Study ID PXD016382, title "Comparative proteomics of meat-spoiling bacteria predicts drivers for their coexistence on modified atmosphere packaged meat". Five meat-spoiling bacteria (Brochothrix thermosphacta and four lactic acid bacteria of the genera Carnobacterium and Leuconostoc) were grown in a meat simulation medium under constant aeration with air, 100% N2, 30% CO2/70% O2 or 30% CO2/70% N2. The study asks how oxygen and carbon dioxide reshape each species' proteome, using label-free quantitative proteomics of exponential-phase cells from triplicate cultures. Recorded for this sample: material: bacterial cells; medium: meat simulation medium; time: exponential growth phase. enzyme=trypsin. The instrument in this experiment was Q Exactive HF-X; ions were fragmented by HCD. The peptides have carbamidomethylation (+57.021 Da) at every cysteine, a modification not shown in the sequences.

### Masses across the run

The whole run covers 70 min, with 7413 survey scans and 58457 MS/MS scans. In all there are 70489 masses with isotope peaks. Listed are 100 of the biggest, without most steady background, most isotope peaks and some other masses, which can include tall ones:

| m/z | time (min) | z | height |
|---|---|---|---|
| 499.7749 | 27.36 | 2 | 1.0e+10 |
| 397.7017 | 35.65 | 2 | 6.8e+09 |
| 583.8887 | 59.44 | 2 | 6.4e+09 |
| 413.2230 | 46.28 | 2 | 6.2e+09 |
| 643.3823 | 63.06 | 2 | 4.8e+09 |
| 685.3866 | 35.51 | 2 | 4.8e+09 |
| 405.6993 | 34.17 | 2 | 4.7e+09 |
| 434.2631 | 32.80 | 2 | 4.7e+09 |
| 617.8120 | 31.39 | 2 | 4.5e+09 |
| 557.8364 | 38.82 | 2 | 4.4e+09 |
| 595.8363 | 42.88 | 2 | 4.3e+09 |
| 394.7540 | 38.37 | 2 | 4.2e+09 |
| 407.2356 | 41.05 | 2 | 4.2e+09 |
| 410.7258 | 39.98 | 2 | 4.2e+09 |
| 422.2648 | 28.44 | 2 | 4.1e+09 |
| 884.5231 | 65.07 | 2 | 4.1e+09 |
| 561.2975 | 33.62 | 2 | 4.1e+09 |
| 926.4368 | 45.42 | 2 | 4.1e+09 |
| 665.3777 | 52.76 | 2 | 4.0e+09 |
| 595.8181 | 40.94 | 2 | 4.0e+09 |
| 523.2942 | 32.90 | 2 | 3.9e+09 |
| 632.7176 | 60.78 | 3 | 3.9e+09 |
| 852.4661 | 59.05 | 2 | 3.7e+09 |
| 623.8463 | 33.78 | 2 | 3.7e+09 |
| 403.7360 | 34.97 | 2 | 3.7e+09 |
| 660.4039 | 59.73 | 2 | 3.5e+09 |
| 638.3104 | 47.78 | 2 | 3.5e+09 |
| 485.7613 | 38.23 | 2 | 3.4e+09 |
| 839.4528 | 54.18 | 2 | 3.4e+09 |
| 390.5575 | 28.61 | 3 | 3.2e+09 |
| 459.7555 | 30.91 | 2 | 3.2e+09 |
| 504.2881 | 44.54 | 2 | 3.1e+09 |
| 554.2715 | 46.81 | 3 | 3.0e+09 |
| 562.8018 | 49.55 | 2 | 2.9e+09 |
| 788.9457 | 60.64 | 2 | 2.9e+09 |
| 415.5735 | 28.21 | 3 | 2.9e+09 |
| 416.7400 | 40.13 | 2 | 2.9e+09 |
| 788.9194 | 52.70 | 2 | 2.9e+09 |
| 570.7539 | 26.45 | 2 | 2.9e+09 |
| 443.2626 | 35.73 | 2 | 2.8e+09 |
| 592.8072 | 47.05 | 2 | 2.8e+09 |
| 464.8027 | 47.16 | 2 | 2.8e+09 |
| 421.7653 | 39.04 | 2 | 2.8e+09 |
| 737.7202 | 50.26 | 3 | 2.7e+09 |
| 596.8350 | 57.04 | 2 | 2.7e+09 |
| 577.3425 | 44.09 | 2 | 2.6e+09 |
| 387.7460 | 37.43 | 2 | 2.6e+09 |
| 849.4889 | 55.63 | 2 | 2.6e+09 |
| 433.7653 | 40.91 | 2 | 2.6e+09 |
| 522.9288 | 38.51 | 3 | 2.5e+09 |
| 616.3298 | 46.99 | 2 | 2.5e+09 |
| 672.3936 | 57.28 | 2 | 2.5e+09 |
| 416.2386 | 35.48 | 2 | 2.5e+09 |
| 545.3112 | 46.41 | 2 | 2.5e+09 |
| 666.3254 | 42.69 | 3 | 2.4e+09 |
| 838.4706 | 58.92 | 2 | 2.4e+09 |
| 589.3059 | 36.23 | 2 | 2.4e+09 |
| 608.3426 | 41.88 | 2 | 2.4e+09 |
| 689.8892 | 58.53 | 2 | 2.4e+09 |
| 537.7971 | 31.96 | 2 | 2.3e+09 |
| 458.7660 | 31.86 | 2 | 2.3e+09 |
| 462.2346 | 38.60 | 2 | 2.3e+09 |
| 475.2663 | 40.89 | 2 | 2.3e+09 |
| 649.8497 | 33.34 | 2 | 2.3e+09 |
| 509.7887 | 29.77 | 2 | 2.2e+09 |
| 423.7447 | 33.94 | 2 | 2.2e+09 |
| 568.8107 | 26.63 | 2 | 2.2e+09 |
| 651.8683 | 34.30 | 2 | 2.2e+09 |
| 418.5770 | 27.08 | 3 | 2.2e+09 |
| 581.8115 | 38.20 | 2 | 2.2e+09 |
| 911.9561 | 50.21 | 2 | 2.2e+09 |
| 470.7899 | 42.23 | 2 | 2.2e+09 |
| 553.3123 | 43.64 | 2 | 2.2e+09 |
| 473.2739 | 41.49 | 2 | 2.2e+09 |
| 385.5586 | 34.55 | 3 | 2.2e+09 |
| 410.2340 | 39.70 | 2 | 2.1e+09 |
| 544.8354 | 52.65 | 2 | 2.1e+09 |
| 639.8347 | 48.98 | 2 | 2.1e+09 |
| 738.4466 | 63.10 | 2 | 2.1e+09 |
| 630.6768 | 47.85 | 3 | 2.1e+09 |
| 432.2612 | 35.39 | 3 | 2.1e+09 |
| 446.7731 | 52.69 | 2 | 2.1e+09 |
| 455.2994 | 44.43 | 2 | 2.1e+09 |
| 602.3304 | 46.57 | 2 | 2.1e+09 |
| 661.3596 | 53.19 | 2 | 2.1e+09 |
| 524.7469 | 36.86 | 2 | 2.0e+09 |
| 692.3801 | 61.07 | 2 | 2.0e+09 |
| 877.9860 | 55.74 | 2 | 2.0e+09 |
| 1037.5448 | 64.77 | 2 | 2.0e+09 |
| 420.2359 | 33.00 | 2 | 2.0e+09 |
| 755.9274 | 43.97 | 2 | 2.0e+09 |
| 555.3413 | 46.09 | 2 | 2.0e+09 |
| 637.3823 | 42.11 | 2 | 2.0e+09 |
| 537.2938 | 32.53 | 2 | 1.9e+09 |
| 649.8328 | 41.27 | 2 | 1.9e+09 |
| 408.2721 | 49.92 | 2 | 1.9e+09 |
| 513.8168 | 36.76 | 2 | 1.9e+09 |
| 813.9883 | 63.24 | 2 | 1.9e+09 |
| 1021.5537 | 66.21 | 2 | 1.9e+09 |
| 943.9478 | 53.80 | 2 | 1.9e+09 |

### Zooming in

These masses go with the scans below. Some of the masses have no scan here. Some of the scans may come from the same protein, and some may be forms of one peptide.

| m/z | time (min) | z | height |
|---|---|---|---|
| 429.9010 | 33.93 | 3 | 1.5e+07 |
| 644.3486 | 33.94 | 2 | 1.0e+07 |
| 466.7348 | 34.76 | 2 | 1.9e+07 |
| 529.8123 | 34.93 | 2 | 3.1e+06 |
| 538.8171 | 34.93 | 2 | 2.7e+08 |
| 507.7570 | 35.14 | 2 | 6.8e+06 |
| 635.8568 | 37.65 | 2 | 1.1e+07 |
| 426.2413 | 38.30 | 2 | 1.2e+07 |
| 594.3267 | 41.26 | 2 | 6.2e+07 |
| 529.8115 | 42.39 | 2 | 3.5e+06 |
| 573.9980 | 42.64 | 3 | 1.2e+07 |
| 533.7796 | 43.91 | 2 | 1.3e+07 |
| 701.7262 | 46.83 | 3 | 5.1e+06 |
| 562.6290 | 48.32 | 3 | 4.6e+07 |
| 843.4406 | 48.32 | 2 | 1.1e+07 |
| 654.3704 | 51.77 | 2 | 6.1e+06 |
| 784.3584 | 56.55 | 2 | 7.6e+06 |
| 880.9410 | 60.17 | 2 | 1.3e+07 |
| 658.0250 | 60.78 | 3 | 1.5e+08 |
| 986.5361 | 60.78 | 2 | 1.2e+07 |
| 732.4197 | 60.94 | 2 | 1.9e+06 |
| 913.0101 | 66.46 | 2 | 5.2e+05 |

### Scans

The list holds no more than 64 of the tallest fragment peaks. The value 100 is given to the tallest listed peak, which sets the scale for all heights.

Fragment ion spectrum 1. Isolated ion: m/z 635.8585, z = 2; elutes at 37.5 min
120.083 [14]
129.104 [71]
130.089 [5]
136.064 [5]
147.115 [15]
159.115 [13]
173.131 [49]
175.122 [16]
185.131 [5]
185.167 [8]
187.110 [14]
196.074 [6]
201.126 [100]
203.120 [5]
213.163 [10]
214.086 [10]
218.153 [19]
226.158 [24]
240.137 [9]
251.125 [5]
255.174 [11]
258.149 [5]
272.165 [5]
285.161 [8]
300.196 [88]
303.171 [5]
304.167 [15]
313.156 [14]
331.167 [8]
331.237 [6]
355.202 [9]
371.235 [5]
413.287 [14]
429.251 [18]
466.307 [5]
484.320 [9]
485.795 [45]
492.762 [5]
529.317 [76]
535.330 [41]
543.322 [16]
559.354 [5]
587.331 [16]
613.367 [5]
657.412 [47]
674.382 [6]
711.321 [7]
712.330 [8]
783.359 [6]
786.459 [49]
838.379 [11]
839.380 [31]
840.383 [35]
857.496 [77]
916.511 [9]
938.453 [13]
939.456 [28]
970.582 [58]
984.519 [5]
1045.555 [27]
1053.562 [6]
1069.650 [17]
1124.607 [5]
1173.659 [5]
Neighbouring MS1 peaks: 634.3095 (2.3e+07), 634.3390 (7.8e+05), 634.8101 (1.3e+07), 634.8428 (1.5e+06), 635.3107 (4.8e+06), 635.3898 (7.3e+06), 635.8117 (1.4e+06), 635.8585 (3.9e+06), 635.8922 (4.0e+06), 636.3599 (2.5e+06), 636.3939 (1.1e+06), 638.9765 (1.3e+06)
Labelled peaks:
- y2-NH3, 201.126
- y1-H2O, 129.104
- y9, 1045.555
- b2, 226.158
- y2, 218.153
- y10++, 587.331
- y1, 147.115
- y4-NH3, 413.287
- b3, 355.202
- y8, 916.511
- y3, 331.237
- b9, 1053.562
- y6, 674.382
- y5, 559.354
- y1-NH3, 130.089
- b10, 1124.607
- y10, 1173.659
Rank 1: PKEELDEVIAK
How sure: 99%
From: Thioredoxin (trxA, A0A1D2K295)

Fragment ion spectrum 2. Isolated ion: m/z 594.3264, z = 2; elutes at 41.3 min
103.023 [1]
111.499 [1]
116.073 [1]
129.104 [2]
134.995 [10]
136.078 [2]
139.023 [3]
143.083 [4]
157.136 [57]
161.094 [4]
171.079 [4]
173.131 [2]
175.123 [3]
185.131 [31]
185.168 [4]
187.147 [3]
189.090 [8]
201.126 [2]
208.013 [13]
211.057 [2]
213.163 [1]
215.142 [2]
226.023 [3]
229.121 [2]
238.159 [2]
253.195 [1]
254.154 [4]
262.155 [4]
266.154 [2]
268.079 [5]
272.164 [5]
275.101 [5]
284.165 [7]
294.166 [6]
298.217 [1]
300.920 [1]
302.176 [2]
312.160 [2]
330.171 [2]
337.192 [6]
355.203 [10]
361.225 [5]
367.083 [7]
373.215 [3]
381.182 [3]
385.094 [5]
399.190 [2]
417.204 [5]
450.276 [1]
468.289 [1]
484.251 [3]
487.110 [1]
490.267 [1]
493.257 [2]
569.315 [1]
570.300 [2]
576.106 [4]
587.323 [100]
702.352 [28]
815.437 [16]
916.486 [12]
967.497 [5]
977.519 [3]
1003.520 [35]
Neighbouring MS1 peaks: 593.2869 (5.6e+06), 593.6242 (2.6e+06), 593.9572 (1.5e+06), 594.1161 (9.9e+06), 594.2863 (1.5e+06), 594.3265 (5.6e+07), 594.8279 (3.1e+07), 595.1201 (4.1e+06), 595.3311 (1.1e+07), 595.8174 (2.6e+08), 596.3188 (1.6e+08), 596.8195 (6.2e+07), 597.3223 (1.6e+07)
Labelled peaks:
- y5, 587.323
- a2, 157.136
- y9, 1003.520
- b2, 185.131
- y6, 702.352
- y7, 815.437
- y8, 916.486
- b4-H2O, 355.203
- internal ST, 189.090
- internal LST-H2O, 284.165
- y5++, 294.166
- b3, 272.164
- y3, 361.225
- internal STLD, 417.204
- b3-H2O, 254.154
- y2, 262.155
- internal ST-H2O, 171.079
- internal ST-CO, 161.094
- y1, 175.123
- internal TL-CO, 187.147
- b4, 373.215
- internal LS, 201.126
- internal TLD, 330.171
- internal LD, 229.121
- internal TL, 215.142
- internal TLD-H2O, 312.160
- y9-H2O++, 493.257
- internal LS-CO, 173.131
- internal LST, 302.176
- y5-NH3, 570.300
- y5-H2O, 569.315
- y4, 490.267
- b5-H2O, 468.289
Rank 1: ALSTLDPEVSR
How sure: 99%
From: Pseudouridine synthase (rluD, A0A1D2LDF9)

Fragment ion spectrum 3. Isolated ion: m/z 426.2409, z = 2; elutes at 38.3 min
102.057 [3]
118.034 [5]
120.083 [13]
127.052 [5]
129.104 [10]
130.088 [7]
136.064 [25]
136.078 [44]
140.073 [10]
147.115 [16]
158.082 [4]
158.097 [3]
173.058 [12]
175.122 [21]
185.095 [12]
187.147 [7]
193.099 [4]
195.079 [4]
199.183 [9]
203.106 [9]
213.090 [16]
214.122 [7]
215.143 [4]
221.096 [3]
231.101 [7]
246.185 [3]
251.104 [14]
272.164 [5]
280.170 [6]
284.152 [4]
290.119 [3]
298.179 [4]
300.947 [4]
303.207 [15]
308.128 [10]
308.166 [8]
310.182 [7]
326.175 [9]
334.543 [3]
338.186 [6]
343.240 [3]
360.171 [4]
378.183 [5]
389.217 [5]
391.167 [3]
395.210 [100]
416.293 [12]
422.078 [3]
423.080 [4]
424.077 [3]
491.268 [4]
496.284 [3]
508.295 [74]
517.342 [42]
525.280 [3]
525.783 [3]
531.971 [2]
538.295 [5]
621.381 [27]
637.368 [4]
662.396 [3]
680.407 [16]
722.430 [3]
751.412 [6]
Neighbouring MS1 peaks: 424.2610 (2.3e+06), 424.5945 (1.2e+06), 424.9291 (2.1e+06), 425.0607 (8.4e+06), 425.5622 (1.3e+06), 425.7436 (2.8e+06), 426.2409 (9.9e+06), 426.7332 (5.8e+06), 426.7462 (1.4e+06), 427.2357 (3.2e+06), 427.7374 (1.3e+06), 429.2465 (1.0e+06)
Labelled peaks:
- y3, 395.210
- y4, 508.295
- imm(Y), 136.078
- y5, 621.381
- y1, 175.122
- b2-H2O, 213.090
- b3-H2O, 326.175
- a2, 203.106
- b2, 231.101
- internal TI-CO, 187.147
- y2, 338.186
- y3-NH3, 378.183
- internal GY-CO, 193.099
- internal TI, 215.143
- y4-NH3, 491.268
- y1-NH3, 158.097
- a1, 102.057
- y6, 722.430
- b5-H2O, 496.284
- internal GY, 221.096
Rank 1: ETIIGYR
How sure: 99%
From: Thioredoxin (trxA, A0A1D2K295)

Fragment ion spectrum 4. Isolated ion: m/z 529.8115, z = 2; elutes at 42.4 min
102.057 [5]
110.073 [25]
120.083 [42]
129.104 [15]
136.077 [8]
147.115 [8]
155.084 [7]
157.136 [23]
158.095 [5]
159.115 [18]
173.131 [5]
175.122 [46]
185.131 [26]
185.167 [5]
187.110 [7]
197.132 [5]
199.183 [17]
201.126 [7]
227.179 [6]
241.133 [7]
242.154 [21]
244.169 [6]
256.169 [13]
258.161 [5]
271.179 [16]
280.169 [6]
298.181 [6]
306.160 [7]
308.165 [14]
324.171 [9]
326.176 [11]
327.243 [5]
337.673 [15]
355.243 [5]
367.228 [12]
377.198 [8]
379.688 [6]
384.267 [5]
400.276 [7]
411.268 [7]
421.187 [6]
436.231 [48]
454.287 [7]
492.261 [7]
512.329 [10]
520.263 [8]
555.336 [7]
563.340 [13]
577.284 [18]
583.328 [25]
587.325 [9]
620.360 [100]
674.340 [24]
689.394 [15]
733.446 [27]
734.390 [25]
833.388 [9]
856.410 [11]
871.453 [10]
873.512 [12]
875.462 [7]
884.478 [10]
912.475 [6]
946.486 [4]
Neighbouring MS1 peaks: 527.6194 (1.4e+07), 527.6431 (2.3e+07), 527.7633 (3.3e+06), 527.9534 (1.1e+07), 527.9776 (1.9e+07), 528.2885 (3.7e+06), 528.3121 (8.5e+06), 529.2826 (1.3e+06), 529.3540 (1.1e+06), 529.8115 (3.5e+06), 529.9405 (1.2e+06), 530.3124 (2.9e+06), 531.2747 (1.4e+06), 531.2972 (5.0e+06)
Labelled peaks:
- y5, 620.360
- y6, 733.446
- y1-H2O, 129.104
- b3-H2O, 308.165
- y4, 563.340
- y6++, 367.228
- b3, 326.176
- imm(Y), 136.077
- y1, 147.115
- internal GYR, 377.198
- y3, 400.276
- y2, 244.169
- a3, 298.181
- imm(E), 102.057
Rank 1: [-18.0106]-ETIIGYRPK
How sure: 45%
From: Thioredoxin (trxA, A0A1D2K295), if the peptide is right

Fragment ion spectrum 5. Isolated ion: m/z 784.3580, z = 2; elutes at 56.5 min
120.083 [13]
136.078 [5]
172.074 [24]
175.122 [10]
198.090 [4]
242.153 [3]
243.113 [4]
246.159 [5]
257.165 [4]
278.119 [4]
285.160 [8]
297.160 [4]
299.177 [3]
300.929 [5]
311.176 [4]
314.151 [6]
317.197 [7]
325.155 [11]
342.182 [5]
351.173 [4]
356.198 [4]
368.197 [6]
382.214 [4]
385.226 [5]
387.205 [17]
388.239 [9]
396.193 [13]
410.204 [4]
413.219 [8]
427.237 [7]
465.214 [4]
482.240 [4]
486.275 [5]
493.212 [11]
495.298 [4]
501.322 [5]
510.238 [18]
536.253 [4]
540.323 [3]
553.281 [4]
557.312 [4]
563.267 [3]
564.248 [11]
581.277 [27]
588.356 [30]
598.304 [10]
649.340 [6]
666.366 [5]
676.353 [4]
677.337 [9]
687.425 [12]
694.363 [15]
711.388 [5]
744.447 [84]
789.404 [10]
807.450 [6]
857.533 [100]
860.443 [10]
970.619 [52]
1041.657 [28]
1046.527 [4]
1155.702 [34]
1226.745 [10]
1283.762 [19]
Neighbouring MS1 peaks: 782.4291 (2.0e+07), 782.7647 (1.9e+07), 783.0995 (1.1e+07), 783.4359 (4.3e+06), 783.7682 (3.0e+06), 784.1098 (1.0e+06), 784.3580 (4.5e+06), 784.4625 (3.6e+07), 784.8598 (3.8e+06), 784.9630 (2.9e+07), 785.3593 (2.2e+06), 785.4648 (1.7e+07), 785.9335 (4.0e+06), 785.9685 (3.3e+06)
Labelled peaks:
- y10++, 581.277
- y3, 387.205
- imm(F), 120.083
- y1, 175.122
- y7, 789.404
- y8, 860.443
- y4, 486.275
- y9, 1046.527
- y5, 557.312
Rank 1: DGFSDWATMAVPDR
How sure: 90%
From: DUF1349 domain-containing protein (CNY62_05035, A0A1D2LBB2)
Another precursor seems to contribute: GNLGANAILGVSIAAAR, 2+, precursor 784.46. Ions: b2 172.074, y2 246.159, b3 285.160, y3 317.197, b4 342.182, y4 388.239, b5 413.219, y5 501.322, y6 588.356, b7 598.304, y7 687.425, b8 711.388, y8 744.447, y9 857.533, y10 970.619, y11 1041.657, y12 1155.702, y13 1226.745, y14 1283.762

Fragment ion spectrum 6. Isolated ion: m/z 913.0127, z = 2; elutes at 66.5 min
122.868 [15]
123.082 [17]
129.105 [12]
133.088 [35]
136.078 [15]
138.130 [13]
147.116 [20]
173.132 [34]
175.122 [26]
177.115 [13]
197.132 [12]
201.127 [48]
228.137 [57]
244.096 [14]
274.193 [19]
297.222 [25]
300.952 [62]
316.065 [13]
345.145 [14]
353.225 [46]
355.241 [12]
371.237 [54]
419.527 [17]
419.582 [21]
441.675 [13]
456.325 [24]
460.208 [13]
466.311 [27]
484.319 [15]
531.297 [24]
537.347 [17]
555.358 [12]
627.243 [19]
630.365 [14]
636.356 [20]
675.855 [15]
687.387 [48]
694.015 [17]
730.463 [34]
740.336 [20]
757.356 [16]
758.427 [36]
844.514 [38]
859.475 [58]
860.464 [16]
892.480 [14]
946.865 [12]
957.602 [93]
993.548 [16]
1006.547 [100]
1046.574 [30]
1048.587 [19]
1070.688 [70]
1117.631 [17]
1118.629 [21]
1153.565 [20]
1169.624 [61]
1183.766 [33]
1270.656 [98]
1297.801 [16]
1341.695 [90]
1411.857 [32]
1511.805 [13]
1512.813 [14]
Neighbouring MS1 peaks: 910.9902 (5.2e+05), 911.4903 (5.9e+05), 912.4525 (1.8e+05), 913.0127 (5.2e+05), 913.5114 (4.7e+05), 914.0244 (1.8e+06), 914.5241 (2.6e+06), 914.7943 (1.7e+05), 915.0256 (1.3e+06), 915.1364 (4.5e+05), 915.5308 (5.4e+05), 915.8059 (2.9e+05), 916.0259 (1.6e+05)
Labelled peaks: no assignments
Rank 1: unassigned

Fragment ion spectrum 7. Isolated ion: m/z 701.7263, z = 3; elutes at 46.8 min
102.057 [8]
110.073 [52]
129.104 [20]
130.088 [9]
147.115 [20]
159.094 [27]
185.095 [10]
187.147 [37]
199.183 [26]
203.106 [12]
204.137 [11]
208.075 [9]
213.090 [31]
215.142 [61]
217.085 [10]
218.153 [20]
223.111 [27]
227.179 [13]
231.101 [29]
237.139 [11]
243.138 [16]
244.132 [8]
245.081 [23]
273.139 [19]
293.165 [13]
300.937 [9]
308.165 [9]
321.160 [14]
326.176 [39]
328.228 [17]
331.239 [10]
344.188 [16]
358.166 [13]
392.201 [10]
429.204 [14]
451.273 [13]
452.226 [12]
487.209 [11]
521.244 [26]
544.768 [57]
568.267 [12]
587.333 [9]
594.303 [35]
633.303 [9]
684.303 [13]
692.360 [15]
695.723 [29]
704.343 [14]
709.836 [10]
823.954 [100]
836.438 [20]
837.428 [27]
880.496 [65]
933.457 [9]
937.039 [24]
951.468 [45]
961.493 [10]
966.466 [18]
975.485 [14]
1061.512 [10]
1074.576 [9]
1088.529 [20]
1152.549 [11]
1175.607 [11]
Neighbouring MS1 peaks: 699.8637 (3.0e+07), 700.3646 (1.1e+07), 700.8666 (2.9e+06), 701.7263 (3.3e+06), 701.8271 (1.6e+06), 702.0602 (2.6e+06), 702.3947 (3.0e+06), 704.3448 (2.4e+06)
Relative to scan 1, the neutral mass is about 832.45 Da heavier. The peaks in common include that scan's y1, y2, y3 and y10++.
Labelled peaks:
- y14++, 823.954
- y15++, 880.496
- b3-H2O, 326.176
- b2-H2O, 213.090
- precursor-H2O+++, 695.723
- b2, 231.101
- b14++, 837.428
- y16++, 937.039
- y1, 147.115
- y1-H2O, 129.104
- y2, 218.153
- internal TII, 328.228
- b3, 344.188
- internal ELD, 358.166
- a2, 203.106
- internal EELD, 487.209
- y3, 331.239
- y10++, 587.333
- y1-NH3, 130.088
- a1, 102.057
Rank 1: ETIIGYRPKEELDEVIAK
How sure: 90%
From: Thioredoxin (trxA, A0A1D2K295)

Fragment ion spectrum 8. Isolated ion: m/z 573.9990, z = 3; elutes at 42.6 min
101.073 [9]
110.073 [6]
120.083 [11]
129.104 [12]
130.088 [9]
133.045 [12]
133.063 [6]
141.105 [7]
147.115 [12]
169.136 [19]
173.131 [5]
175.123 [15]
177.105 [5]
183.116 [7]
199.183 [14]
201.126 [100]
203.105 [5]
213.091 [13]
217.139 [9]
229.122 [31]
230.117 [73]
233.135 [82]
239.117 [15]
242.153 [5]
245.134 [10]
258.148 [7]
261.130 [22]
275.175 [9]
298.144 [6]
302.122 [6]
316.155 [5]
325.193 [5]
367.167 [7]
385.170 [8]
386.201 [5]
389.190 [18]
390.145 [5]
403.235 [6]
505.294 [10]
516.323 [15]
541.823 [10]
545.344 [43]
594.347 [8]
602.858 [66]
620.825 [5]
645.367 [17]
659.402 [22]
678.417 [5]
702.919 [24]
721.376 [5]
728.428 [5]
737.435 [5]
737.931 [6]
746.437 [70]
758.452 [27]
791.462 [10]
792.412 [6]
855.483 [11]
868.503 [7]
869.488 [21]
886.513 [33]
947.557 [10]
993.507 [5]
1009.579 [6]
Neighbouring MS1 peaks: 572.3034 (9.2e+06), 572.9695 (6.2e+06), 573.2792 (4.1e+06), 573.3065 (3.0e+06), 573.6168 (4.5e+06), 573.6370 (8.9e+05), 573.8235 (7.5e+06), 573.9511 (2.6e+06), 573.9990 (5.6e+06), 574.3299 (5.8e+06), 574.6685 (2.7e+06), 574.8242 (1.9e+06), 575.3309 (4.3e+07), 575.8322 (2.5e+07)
Labelled peaks:
- a2, 201.126
- y14++, 746.437
- y11++, 602.858
- y10++, 545.344
- b2, 229.122
- y13++, 702.919
- y12++, 659.402
- y1, 175.123
- y11-NH3++, 594.347
- b3-H2O, 298.144
- imm(H), 110.073
- y14-H2O++ 13C, 737.931
- y6, 678.417
- y14-H2O++, 737.435
- b3, 316.155
Rank 1: DLSSIN[+0.9840]GVVRPGIVHR
How sure: 90%
From: Pseudouridine synthase (rluD, A0A1D2LDF9)

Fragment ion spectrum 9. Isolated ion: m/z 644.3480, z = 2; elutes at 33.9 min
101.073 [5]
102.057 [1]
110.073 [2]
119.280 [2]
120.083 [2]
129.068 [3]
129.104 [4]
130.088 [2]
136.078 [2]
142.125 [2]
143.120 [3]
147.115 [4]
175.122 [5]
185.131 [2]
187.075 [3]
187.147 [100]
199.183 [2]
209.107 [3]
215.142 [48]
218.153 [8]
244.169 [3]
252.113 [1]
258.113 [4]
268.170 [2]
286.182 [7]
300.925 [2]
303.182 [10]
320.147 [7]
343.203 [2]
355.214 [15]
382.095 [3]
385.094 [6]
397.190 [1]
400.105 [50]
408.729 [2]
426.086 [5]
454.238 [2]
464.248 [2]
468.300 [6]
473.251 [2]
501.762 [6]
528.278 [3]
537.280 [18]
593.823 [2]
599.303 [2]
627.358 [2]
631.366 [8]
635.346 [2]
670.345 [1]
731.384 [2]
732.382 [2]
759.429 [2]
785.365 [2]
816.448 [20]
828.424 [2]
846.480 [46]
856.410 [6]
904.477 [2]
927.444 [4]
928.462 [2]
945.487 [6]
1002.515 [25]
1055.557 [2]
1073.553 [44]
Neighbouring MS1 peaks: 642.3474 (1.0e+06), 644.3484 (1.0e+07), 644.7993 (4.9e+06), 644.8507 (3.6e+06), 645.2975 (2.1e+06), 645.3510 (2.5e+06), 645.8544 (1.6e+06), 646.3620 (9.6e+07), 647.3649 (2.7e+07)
Labelled peaks:
- a2, 187.147
- b2, 215.142
- y10, 1073.553
- y9, 1002.515
- y7, 816.448
- y10++, 537.280
- y3, 355.214
- y5, 631.366
- y2, 218.153
- b3, 286.182
- y4, 468.300
- y8, 945.487
- y9++, 501.762
- imm(Q), 101.073
- internal AGE, 258.113
- y1, 147.115
- y1-H2O, 129.104
- internal AG, 129.068
- internal GE, 187.075
- y10-H2O++, 528.278
- internal HA, 209.107
- y11++, 593.823
- b4, 343.203
- y6, 759.429
- y8-H2O++, 464.248
- b5-H2O, 454.238
- precursor-H2O++, 635.346
- imm(Y), 136.078
- y8-NH3, 928.462
- y8++, 473.251
- y1-NH3, 130.088
- y7++, 408.729
- imm(H), 110.073
- internal LA, 185.131
- b3-H2O, 268.170
- imm(E), 102.057
Rank 1: TLAGEGQYLHAK
How sure: 99%
From: Pseudouridine synthase (rluD, A0A1D2LDF9)

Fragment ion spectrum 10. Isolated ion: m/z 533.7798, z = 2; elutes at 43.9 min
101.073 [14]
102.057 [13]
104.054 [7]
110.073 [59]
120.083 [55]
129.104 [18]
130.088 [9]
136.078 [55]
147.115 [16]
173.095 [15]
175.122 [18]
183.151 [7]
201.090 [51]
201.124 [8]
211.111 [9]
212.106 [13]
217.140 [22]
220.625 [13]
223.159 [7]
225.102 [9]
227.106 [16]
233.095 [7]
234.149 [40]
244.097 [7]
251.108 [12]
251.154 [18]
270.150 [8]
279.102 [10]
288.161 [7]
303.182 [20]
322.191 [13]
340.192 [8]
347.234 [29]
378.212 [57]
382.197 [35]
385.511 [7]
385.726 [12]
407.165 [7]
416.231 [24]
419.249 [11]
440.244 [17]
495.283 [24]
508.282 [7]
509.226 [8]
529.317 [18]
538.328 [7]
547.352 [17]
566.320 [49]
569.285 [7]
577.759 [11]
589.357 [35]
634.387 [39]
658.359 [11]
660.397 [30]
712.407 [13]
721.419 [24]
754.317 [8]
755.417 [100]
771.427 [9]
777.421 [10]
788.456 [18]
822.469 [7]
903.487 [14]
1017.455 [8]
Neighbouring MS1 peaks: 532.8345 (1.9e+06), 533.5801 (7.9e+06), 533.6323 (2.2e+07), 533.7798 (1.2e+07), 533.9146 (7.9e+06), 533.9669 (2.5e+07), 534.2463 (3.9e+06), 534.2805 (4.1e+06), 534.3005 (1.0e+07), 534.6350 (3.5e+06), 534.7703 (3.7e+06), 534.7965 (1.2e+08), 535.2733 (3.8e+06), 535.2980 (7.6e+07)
Labelled peaks:
- imm(Y), 136.078
- y5, 589.357
- y6, 660.397
- y1, 175.122
- y7, 788.456
- y8, 903.487
- imm(Q), 101.073
- y6-NH3++, 322.191
- a2, 251.108
- y3, 419.249
- b2, 279.102
- y7-NH3, 771.427
- imm(M), 104.054
- b3, 407.165
Rank 1: YDQAGLMLR
How sure: 99%
From: DUF1349 domain-containing protein (CNY62_05035, A0A1D2LBB2)
Another precursor seems to contribute: MIHLAPNTSSSIISK, 3+, precursor 533.63. Ions: y1 147.115, y2 234.149, y3 347.234, b3 382.197, b4 495.283, y5 547.352, b5 566.320, y6 634.387, y7 721.419, b7 777.421, y8 822.469

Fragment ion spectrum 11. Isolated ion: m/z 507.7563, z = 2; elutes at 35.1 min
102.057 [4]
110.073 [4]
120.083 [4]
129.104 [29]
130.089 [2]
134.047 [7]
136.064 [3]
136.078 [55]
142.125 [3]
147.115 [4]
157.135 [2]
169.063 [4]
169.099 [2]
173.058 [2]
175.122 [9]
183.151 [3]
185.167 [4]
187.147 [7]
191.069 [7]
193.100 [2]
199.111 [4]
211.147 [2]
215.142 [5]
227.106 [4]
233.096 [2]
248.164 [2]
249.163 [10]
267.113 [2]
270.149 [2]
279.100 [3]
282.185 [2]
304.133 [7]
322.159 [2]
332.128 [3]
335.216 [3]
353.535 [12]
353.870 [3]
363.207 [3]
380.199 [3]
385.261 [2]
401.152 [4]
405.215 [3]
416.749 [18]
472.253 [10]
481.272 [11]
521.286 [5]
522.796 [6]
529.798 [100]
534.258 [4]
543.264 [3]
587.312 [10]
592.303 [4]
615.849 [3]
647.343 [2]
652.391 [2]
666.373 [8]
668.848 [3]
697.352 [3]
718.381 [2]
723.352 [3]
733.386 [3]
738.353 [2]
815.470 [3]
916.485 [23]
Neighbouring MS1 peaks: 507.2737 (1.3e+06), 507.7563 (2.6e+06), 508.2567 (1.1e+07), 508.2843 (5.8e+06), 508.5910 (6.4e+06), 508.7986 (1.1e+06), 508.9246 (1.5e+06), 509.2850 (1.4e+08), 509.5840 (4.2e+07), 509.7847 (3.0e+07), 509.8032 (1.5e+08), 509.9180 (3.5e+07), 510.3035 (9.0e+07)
Labelled peaks:
- imm(Y), 136.078
- a2, 249.163
- y1, 134.047
- y2, 191.069
- imm(H), 110.073
- b4, 543.264
- y2-H2O, 173.058
- y7, 738.353
Rank 1: YIEHPLAGD
How sure: 35%
From: Pseudouridine synthase (rluD, A0A1D2LDF9), if the peptide is right

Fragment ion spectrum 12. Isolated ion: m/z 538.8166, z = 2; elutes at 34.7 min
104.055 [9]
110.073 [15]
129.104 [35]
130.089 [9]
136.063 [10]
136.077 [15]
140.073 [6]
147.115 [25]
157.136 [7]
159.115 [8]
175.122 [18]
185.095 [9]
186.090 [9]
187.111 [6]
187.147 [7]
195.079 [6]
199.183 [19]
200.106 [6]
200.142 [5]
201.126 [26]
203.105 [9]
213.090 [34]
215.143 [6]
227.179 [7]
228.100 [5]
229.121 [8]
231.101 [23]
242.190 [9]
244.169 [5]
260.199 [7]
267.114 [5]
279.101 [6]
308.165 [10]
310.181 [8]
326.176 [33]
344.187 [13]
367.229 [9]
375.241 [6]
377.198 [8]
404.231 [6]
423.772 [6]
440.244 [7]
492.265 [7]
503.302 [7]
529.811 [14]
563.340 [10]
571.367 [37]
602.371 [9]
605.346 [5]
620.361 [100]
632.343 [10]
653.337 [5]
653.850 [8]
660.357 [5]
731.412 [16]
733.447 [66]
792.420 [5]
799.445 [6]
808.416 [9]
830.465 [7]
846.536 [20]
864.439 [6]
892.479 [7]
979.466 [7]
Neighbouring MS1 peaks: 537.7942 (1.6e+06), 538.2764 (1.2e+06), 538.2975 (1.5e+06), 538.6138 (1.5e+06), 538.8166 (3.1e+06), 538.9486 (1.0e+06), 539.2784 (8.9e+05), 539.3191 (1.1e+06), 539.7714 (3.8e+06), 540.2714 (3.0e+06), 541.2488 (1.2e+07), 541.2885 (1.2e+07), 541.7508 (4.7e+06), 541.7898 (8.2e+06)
Relative to scan 3, this peptide measures about 225.15 Da heavier. Recurring here: scan 3's b2. Shifted by that mass: scan 3's y2 to 563.340 (y4 here), y3 to 620.361 (y5 here), y4 to 733.447 (y6 here), y5 to 846.536 (y7 here).
Labelled peaks:
- y5, 620.361
- y6, 733.447
- y1-H2O, 129.104
- b2-H2O, 213.090
- b3-H2O, 326.176
- y1, 147.115
- b2, 231.101
- y7, 846.536
- internal II-CO, 199.183
- imm(Y), 136.077
- precursor-H2O++, 529.811
- b3, 344.187
- y4, 563.340
- a2, 203.105
- y1-NH3, 130.089
- y6++, 367.229
- internal GYR, 377.198
- internal II, 227.179
- internal TI-CO, 187.147
- internal TI, 215.143
- y7++, 423.772
- y2, 244.169
Rank 1: ETIIGYRPK
How sure: 99%
From: Thioredoxin (trxA, A0A1D2K295)

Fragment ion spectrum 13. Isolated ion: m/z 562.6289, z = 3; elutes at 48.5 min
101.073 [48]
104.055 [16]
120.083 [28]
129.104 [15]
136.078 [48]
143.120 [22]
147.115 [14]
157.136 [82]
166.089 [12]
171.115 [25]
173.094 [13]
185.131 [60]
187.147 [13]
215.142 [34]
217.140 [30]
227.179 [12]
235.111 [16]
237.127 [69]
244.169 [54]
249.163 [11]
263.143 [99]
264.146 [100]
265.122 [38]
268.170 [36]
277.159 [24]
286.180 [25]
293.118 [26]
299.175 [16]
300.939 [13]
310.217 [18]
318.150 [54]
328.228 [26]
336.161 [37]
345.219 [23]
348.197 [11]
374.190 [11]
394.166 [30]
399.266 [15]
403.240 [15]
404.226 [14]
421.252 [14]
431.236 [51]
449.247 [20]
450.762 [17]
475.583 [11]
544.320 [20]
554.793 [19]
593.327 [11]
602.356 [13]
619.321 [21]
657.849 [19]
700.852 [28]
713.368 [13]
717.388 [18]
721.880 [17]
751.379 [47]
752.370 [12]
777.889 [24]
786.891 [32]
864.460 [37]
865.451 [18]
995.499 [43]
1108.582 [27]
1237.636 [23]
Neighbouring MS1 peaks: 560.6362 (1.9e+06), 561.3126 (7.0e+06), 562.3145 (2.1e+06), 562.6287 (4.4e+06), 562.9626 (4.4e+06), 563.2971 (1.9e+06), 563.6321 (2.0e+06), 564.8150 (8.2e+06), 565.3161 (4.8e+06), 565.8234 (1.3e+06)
Labelled peaks:
- a2, 157.136
- internal TY-CO, 237.127
- b2, 185.131
- internal ATY-H2O, 318.150
- y2, 244.169
- b4-H2O, 431.236
- imm(Y), 136.078
- y12++, 751.379
- y8, 995.499
- internal TY, 265.122
- y7, 864.460
- internal ATY, 336.161
- b3-H2O, 268.170
- y13++, 786.891
- internal TYE, 394.166
- y11++, 700.852
- imm(F), 120.083
- y9, 1108.582
- internal YE, 293.118
- b3, 286.180
- y13-H2O++, 777.889
- y10, 1237.636
- y3, 345.219
- y10++, 619.321
- b4, 449.247
- y9++, 554.793
- y6, 717.388
- imm(M), 104.055
- y1-H2O, 129.104
- a4, 421.252
- y1, 147.115
- y5, 602.356
- internal AT, 173.094
Rank 1: IATYELMFDKETPK
How sure: 99%
From: Transcription antitermination protein NusB (nusB, A0A1D2K6T1)

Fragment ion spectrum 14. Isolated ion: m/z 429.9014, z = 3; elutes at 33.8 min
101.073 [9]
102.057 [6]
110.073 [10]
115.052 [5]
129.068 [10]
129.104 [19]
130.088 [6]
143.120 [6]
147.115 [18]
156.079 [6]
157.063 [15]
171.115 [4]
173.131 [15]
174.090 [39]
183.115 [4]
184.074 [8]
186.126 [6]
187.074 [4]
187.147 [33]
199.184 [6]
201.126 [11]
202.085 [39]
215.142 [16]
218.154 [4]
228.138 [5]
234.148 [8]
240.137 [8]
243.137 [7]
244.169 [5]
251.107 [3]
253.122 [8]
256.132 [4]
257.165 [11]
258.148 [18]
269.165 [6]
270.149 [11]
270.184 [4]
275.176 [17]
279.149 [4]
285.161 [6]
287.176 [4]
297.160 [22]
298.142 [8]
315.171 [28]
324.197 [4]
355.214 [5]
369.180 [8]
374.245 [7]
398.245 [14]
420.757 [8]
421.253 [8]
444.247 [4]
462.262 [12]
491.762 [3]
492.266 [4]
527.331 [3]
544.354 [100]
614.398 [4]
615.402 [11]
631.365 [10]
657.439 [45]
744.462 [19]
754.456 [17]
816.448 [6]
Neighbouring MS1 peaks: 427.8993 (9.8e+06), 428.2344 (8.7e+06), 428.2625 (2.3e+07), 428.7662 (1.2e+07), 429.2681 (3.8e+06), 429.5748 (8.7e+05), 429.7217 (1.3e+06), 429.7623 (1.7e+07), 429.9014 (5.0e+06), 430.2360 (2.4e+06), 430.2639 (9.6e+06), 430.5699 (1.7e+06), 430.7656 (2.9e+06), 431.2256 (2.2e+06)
Same neutral mass as scan 9, at another charge and at about the same time. The peaks in common include scan 9's b2, y1, y2, y3, y5 and y7.
Labelled peaks:
- a2, 187.147
- y1-H2O, 129.104
- y1, 147.115
- b2, 215.142
- y2-NH3, 201.126
- imm(H), 110.073
- y5, 631.365
- imm(Q), 101.073
- y1-NH3, 130.088
- y7, 816.448
- imm(E), 102.057
- y3, 355.214
- y2, 218.154
Rank 1: TLAGEGQYLHAK
How sure: 99%
From: Pseudouridine synthase (rluD, A0A1D2LDF9)

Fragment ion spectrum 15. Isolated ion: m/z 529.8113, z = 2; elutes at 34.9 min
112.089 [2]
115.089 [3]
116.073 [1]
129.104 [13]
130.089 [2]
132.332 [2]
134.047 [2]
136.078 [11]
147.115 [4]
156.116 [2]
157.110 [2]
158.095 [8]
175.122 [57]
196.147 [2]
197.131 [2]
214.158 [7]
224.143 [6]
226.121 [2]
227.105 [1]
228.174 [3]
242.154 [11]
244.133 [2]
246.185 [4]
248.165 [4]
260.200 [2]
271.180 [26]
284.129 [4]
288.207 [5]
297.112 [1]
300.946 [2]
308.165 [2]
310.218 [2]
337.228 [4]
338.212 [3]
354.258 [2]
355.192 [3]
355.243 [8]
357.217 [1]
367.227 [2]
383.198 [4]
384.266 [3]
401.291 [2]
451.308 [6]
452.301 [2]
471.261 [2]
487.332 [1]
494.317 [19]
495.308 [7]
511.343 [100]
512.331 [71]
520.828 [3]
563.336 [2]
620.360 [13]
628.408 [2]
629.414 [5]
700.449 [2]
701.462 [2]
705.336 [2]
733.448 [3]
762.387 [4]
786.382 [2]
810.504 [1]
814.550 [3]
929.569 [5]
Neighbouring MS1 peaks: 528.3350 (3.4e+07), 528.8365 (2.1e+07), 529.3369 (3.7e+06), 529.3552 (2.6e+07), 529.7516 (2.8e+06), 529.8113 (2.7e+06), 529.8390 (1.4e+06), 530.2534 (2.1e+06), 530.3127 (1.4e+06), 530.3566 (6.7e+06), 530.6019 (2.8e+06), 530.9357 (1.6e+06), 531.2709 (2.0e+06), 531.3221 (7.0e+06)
Labelled peaks:
- y1-H2O, 129.104
- y5, 620.360
- imm(Y), 136.078
- y8, 929.569
- y1, 147.115
- y6, 733.448
- y1-NH3, 130.089
- imm(R-NH3), 112.089
- b3-H2O, 308.165
- y4, 563.336
- y6++, 367.227
Rank 1: ET[-18.0106]IIGYRPK
How sure: 35%
From: Thioredoxin (trxA, A0A1D2K295), if the peptide is right

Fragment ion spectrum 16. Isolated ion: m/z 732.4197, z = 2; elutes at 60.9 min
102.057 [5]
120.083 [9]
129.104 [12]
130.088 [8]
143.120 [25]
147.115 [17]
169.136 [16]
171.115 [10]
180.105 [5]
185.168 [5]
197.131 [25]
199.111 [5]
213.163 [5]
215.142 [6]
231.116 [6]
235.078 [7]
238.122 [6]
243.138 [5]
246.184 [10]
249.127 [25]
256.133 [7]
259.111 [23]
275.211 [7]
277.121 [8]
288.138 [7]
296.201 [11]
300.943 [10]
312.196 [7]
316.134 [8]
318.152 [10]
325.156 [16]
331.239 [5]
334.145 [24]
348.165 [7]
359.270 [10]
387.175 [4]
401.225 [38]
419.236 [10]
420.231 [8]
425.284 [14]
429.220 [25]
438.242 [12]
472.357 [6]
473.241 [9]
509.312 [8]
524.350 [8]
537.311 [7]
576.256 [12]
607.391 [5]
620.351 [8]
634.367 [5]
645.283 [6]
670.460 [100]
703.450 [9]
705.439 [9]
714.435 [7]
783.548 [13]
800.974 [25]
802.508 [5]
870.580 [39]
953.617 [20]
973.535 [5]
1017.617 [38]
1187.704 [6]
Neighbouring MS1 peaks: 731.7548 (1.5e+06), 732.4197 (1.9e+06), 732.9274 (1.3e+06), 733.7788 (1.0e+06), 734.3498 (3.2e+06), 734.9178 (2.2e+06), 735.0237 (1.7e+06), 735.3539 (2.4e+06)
Labelled peaks:
- y6, 670.460
- y8, 870.580
- y9, 1017.617
- a2, 249.127
- internal TL-H2O, 197.131
- internal GI-CO, 143.120
- b4-H2O, 429.220
- b3, 334.145
- b2-H2O, 259.111
- y9-CH4SO, 953.617
- y1, 147.115
- internal IPTL, 425.284
- y7, 783.548
- b5-H2O, 576.256
- y1-H2O, 129.104
- y3, 359.270
- y2, 246.184
- internal GIM[+15.9949], 318.152
- internal GI, 171.115
- imm(F), 120.083
- y1-NH3, 130.088
- y9++, 509.312
- b3-H2O, 316.134
- internal PTLLV, 524.350
- b2, 277.121
- internal IM[+15.9949]S, 348.165
- internal IPT, 312.196
- internal M[+15.9949]S, 235.078
- y4, 472.357
- internal TL, 215.142
- a1, 102.057
- internal PT, 199.111
- internal LV-CO, 185.168
- internal LV, 213.163
Rank 1: EFGIM[+15.9949]SIPTLLVK
How sure: 90%
From: Thioredoxin (trxA, A0A1D2K295)

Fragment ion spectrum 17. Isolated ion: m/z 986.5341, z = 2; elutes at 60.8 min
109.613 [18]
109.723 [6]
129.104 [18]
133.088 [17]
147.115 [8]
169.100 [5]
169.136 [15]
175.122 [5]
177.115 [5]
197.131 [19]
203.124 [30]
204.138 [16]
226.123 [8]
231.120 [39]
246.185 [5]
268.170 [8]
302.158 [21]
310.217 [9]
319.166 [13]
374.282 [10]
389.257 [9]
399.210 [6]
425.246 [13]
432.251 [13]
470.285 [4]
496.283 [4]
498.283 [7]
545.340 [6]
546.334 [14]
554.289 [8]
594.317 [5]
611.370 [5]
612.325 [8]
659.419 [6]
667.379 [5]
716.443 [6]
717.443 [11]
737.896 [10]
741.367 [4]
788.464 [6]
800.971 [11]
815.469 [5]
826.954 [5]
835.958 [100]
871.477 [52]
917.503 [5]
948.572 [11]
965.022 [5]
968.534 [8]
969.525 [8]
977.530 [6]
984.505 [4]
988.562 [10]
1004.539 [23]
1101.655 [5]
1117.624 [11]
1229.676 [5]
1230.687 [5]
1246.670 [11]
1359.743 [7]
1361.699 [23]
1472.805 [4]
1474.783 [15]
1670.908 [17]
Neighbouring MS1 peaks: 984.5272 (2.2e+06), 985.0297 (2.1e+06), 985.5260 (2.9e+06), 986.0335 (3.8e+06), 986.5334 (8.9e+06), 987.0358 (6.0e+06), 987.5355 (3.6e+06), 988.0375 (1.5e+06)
Labelled peaks:
- y15++, 835.958
- y16++, 871.477
- b2, 231.120
- a2, 203.124
- y12, 1361.699
- y9, 1004.539
- b3, 302.158
- internal PV, 197.131
- y1-H2O, 129.104
- y15, 1670.908
- y13, 1474.783
- internal PV-CO, 169.136
- y5, 546.334
- internal PVLD, 425.246
- y10, 1117.624
- y11, 1246.670
- y13++, 737.896
- y3, 374.282
- internal PVL, 310.217
- y1, 147.115
- internal VAP, 268.170
- internal PVLDE, 554.289
- b9, 968.534
- b5, 498.283
- y6, 659.419
- precursor-H2O++, 977.530
- y7, 788.464
- b4, 399.210
- internal PVLDEI, 667.379
- b6, 611.370
- y15-H2O++, 826.954
- y2, 246.185
- y8, 917.503
- internal AP, 169.100
- a5, 470.285
Rank 1: MVAPVLDEISEELGDKVK
How sure: 99%
From: Thioredoxin (trxA, A0A1D2K295)

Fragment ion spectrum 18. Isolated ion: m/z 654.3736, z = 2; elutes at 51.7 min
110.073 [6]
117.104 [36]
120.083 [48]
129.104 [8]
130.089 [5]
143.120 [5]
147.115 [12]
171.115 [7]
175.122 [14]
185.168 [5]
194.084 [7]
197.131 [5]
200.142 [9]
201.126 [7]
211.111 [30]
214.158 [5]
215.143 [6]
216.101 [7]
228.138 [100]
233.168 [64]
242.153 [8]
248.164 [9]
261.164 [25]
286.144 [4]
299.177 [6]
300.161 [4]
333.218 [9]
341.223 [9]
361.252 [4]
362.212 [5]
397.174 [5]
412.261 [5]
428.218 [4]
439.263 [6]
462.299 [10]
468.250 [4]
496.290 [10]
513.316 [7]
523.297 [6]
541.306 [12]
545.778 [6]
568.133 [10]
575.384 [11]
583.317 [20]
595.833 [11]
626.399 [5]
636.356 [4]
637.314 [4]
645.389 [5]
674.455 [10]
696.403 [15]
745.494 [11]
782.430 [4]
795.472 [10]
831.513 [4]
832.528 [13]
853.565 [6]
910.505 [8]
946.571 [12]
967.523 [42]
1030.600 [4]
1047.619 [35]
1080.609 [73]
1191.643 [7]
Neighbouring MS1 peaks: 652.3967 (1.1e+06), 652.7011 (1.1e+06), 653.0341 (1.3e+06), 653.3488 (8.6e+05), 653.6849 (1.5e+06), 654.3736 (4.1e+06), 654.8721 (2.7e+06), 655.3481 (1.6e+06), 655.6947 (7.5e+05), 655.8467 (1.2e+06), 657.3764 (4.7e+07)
Labelled peaks:
- b2, 228.138
- y10, 1080.609
- y9, 967.523
- b2-NH3, 211.111
- y5, 583.317
- y6, 696.403
- y1, 147.115
- y11-H2O++, 595.833
- y7, 795.472
- y3, 333.218
- b3, 341.223
- a2, 200.142
- y1-H2O, 129.104
- y8, 910.505
- internal QL, 242.153
- y11-NH3, 1191.643
- internal IS, 201.126
- internal LG, 171.115
- internal QLG, 299.177
- internal QL-CO, 214.158
- y1-NH3, 130.089
- internal LG-CO, 143.120
- internal LGD, 286.144
Rank 1: VQLGDVISYSVK
How sure: 99%
From: Pseudouridine synthase (rluD, A0A1D2LDF9)
Another precursor seems to contribute: FLTNSAVLTITK, 2+, precursor 654.39. Ions: y2 248.164, b2 261.164, y3 361.252, b3 362.212, y4 462.299, y5 575.384, y6 674.455, y7 745.494, y8 832.528, y9 946.571, y10 1047.619

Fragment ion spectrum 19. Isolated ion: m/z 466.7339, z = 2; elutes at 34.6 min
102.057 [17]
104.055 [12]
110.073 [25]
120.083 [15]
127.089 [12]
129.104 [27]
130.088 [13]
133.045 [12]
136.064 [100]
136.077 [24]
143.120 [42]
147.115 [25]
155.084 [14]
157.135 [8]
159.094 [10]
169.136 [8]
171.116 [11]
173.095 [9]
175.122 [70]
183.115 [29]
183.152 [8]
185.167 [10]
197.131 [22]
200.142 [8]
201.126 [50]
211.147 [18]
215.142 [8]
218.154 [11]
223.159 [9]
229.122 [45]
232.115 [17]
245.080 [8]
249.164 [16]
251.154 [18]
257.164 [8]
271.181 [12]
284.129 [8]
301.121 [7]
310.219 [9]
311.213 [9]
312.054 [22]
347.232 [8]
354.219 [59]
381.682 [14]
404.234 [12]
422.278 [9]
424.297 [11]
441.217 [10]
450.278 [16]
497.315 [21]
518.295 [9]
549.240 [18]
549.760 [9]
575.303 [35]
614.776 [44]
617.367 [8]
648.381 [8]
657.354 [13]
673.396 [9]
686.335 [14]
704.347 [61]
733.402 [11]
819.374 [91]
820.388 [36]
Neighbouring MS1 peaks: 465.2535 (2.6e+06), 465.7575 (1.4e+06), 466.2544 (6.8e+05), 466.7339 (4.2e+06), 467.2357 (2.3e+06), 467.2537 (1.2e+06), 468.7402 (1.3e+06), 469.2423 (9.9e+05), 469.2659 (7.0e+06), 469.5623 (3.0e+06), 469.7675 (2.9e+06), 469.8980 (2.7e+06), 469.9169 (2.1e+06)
Labelled peaks:
- y7, 819.374
- y6, 704.347
- a2, 201.126
- b2, 229.122
- y5, 575.303
- y1-H2O, 129.104
- y1, 147.115
- imm(E), 102.057
- y6-H2O, 686.335
- y1-NH3, 130.088
- y3, 404.234
- y2, 218.154
- imm(W), 159.094
- y2-H2O, 200.142
- internal EGN, 301.121
Rank 1: LDEGNWAK
How sure: 99%
From: DUF1349 domain-containing protein (CNY62_05035, A0A1D2LBB2)

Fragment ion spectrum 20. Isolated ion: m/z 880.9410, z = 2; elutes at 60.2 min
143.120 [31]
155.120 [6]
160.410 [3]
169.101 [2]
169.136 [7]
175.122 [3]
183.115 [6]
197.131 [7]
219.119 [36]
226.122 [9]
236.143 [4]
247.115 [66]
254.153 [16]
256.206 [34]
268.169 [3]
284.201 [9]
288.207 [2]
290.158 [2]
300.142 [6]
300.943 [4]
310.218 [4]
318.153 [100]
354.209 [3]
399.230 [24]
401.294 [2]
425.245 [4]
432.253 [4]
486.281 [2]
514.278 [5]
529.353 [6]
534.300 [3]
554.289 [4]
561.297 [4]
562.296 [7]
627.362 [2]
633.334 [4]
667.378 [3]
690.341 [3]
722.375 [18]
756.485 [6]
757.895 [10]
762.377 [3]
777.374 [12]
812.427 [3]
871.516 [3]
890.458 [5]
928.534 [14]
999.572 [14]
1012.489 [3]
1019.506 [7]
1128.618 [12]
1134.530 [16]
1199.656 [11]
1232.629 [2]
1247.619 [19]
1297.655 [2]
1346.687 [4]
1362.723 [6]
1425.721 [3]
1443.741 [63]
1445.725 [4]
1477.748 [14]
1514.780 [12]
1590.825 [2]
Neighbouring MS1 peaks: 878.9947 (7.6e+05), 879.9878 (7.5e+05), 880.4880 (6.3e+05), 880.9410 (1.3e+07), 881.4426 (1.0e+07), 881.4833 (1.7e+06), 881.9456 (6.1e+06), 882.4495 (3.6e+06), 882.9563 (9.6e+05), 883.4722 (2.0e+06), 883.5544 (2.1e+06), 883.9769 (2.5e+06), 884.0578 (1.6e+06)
Labelled peaks:
- b3, 318.153
- b2, 247.115
- y13, 1443.741
- a2, 219.119
- y11, 1247.619
- y13++, 722.375
- y10, 1134.530
- b3-CH4SO, 254.153
- y7, 777.374
- y14, 1514.780
- y14++, 757.895
- internal PV, 197.131
- y9, 1019.506
- internal PV-CO, 169.136
- b2-CH4SO, 183.115
- b3-H2O, 300.142
- y8, 890.458
- b5, 514.278
- internal PVLD, 425.245
- y4, 432.253
- y12, 1346.687
- internal PVLDE, 554.289
- y5, 561.297
- internal PVL, 310.218
- internal VAP, 268.169
- y6, 690.341
- y13-H2O, 1425.721
- internal PVLDEI, 667.378
- internal AP, 169.101
- b6, 627.362
- a3, 290.158
- a5, 486.281
Rank 1: M[+15.9949]VAPVLDEISEELGDK
How sure: 90%
From: Thioredoxin (trxA, A0A1D2K295)

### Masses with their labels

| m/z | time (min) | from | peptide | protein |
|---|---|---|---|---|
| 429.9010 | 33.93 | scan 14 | TLAGEGQYLHAK | rluD |
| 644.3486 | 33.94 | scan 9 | TLAGEGQYLHAK | rluD |
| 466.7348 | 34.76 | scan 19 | LDEGNWAK | DUF1349 domain-containing protein (A0A1D2LBB2) |
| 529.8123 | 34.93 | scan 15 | ET[-18.0106]IIGYRPK (only a guess) | trxA, if the peptide is right |
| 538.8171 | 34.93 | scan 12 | ETIIGYRPK | trxA |
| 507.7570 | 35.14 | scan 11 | YIEHPLAGD (only a guess) | rluD, if the peptide is right |
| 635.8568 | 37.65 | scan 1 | PKEELDEVIAK | trxA |
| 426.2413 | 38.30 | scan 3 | ETIIGYR | trxA |
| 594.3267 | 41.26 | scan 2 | ALSTLDPEVSR | rluD |
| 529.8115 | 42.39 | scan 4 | [-18.0106]-ETIIGYRPK (only a guess) | trxA, if the peptide is right |
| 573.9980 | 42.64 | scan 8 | DLSSIN[+0.9840]GVVRPGIVHR | rluD |
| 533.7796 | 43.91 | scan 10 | YDQAGLMLR | DUF1349 domain-containing protein (A0A1D2LBB2) |
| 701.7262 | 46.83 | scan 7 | ETIIGYRPKEELDEVIAK | trxA |
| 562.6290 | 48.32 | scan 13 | IATYELMFDKETPK | nusB |
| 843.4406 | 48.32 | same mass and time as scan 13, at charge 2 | IATYELMFDKETPK | nusB |
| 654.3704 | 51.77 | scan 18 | VQLGDVISYSVK | rluD |
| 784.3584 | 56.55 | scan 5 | DGFSDWATMAVPDR | DUF1349 domain-containing protein (A0A1D2LBB2) |
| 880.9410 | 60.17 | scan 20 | M[+15.9949]VAPVLDEISEELGDK | trxA |
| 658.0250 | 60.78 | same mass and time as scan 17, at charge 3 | MVAPVLDEISEELGDKVK | trxA |
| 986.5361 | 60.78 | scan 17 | MVAPVLDEISEELGDKVK | trxA |
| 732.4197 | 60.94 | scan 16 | EFGIM[+15.9949]SIPTLLVK | trxA |
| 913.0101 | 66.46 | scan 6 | unassigned | - |

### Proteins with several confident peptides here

- Scans 1, 3, 7, 12, 16, 17 and 20: 7 peptides of Thioredoxin (trxA, A0A1D2K295). These scans cover residues 35-52, 67-79 and 86-103 of its 105 residues. Scans 4 and 15 may belong here too.
- Scans 2, 8, 9, 14 and 18: 4 peptides of Pseudouridine synthase (rluD, A0A1D2LDF9). These scans cover residues 20-30, 55-66, 121-136 and 258-269 of its 310 residues. Scan 11 may belong here too.
- Scans 5, 10 and 19: 3 peptides of DUF1349 domain-containing protein (CNY62_05035, A0A1D2LBB2). These scans cover residues 76-92 and 112-125 of its 200 residues.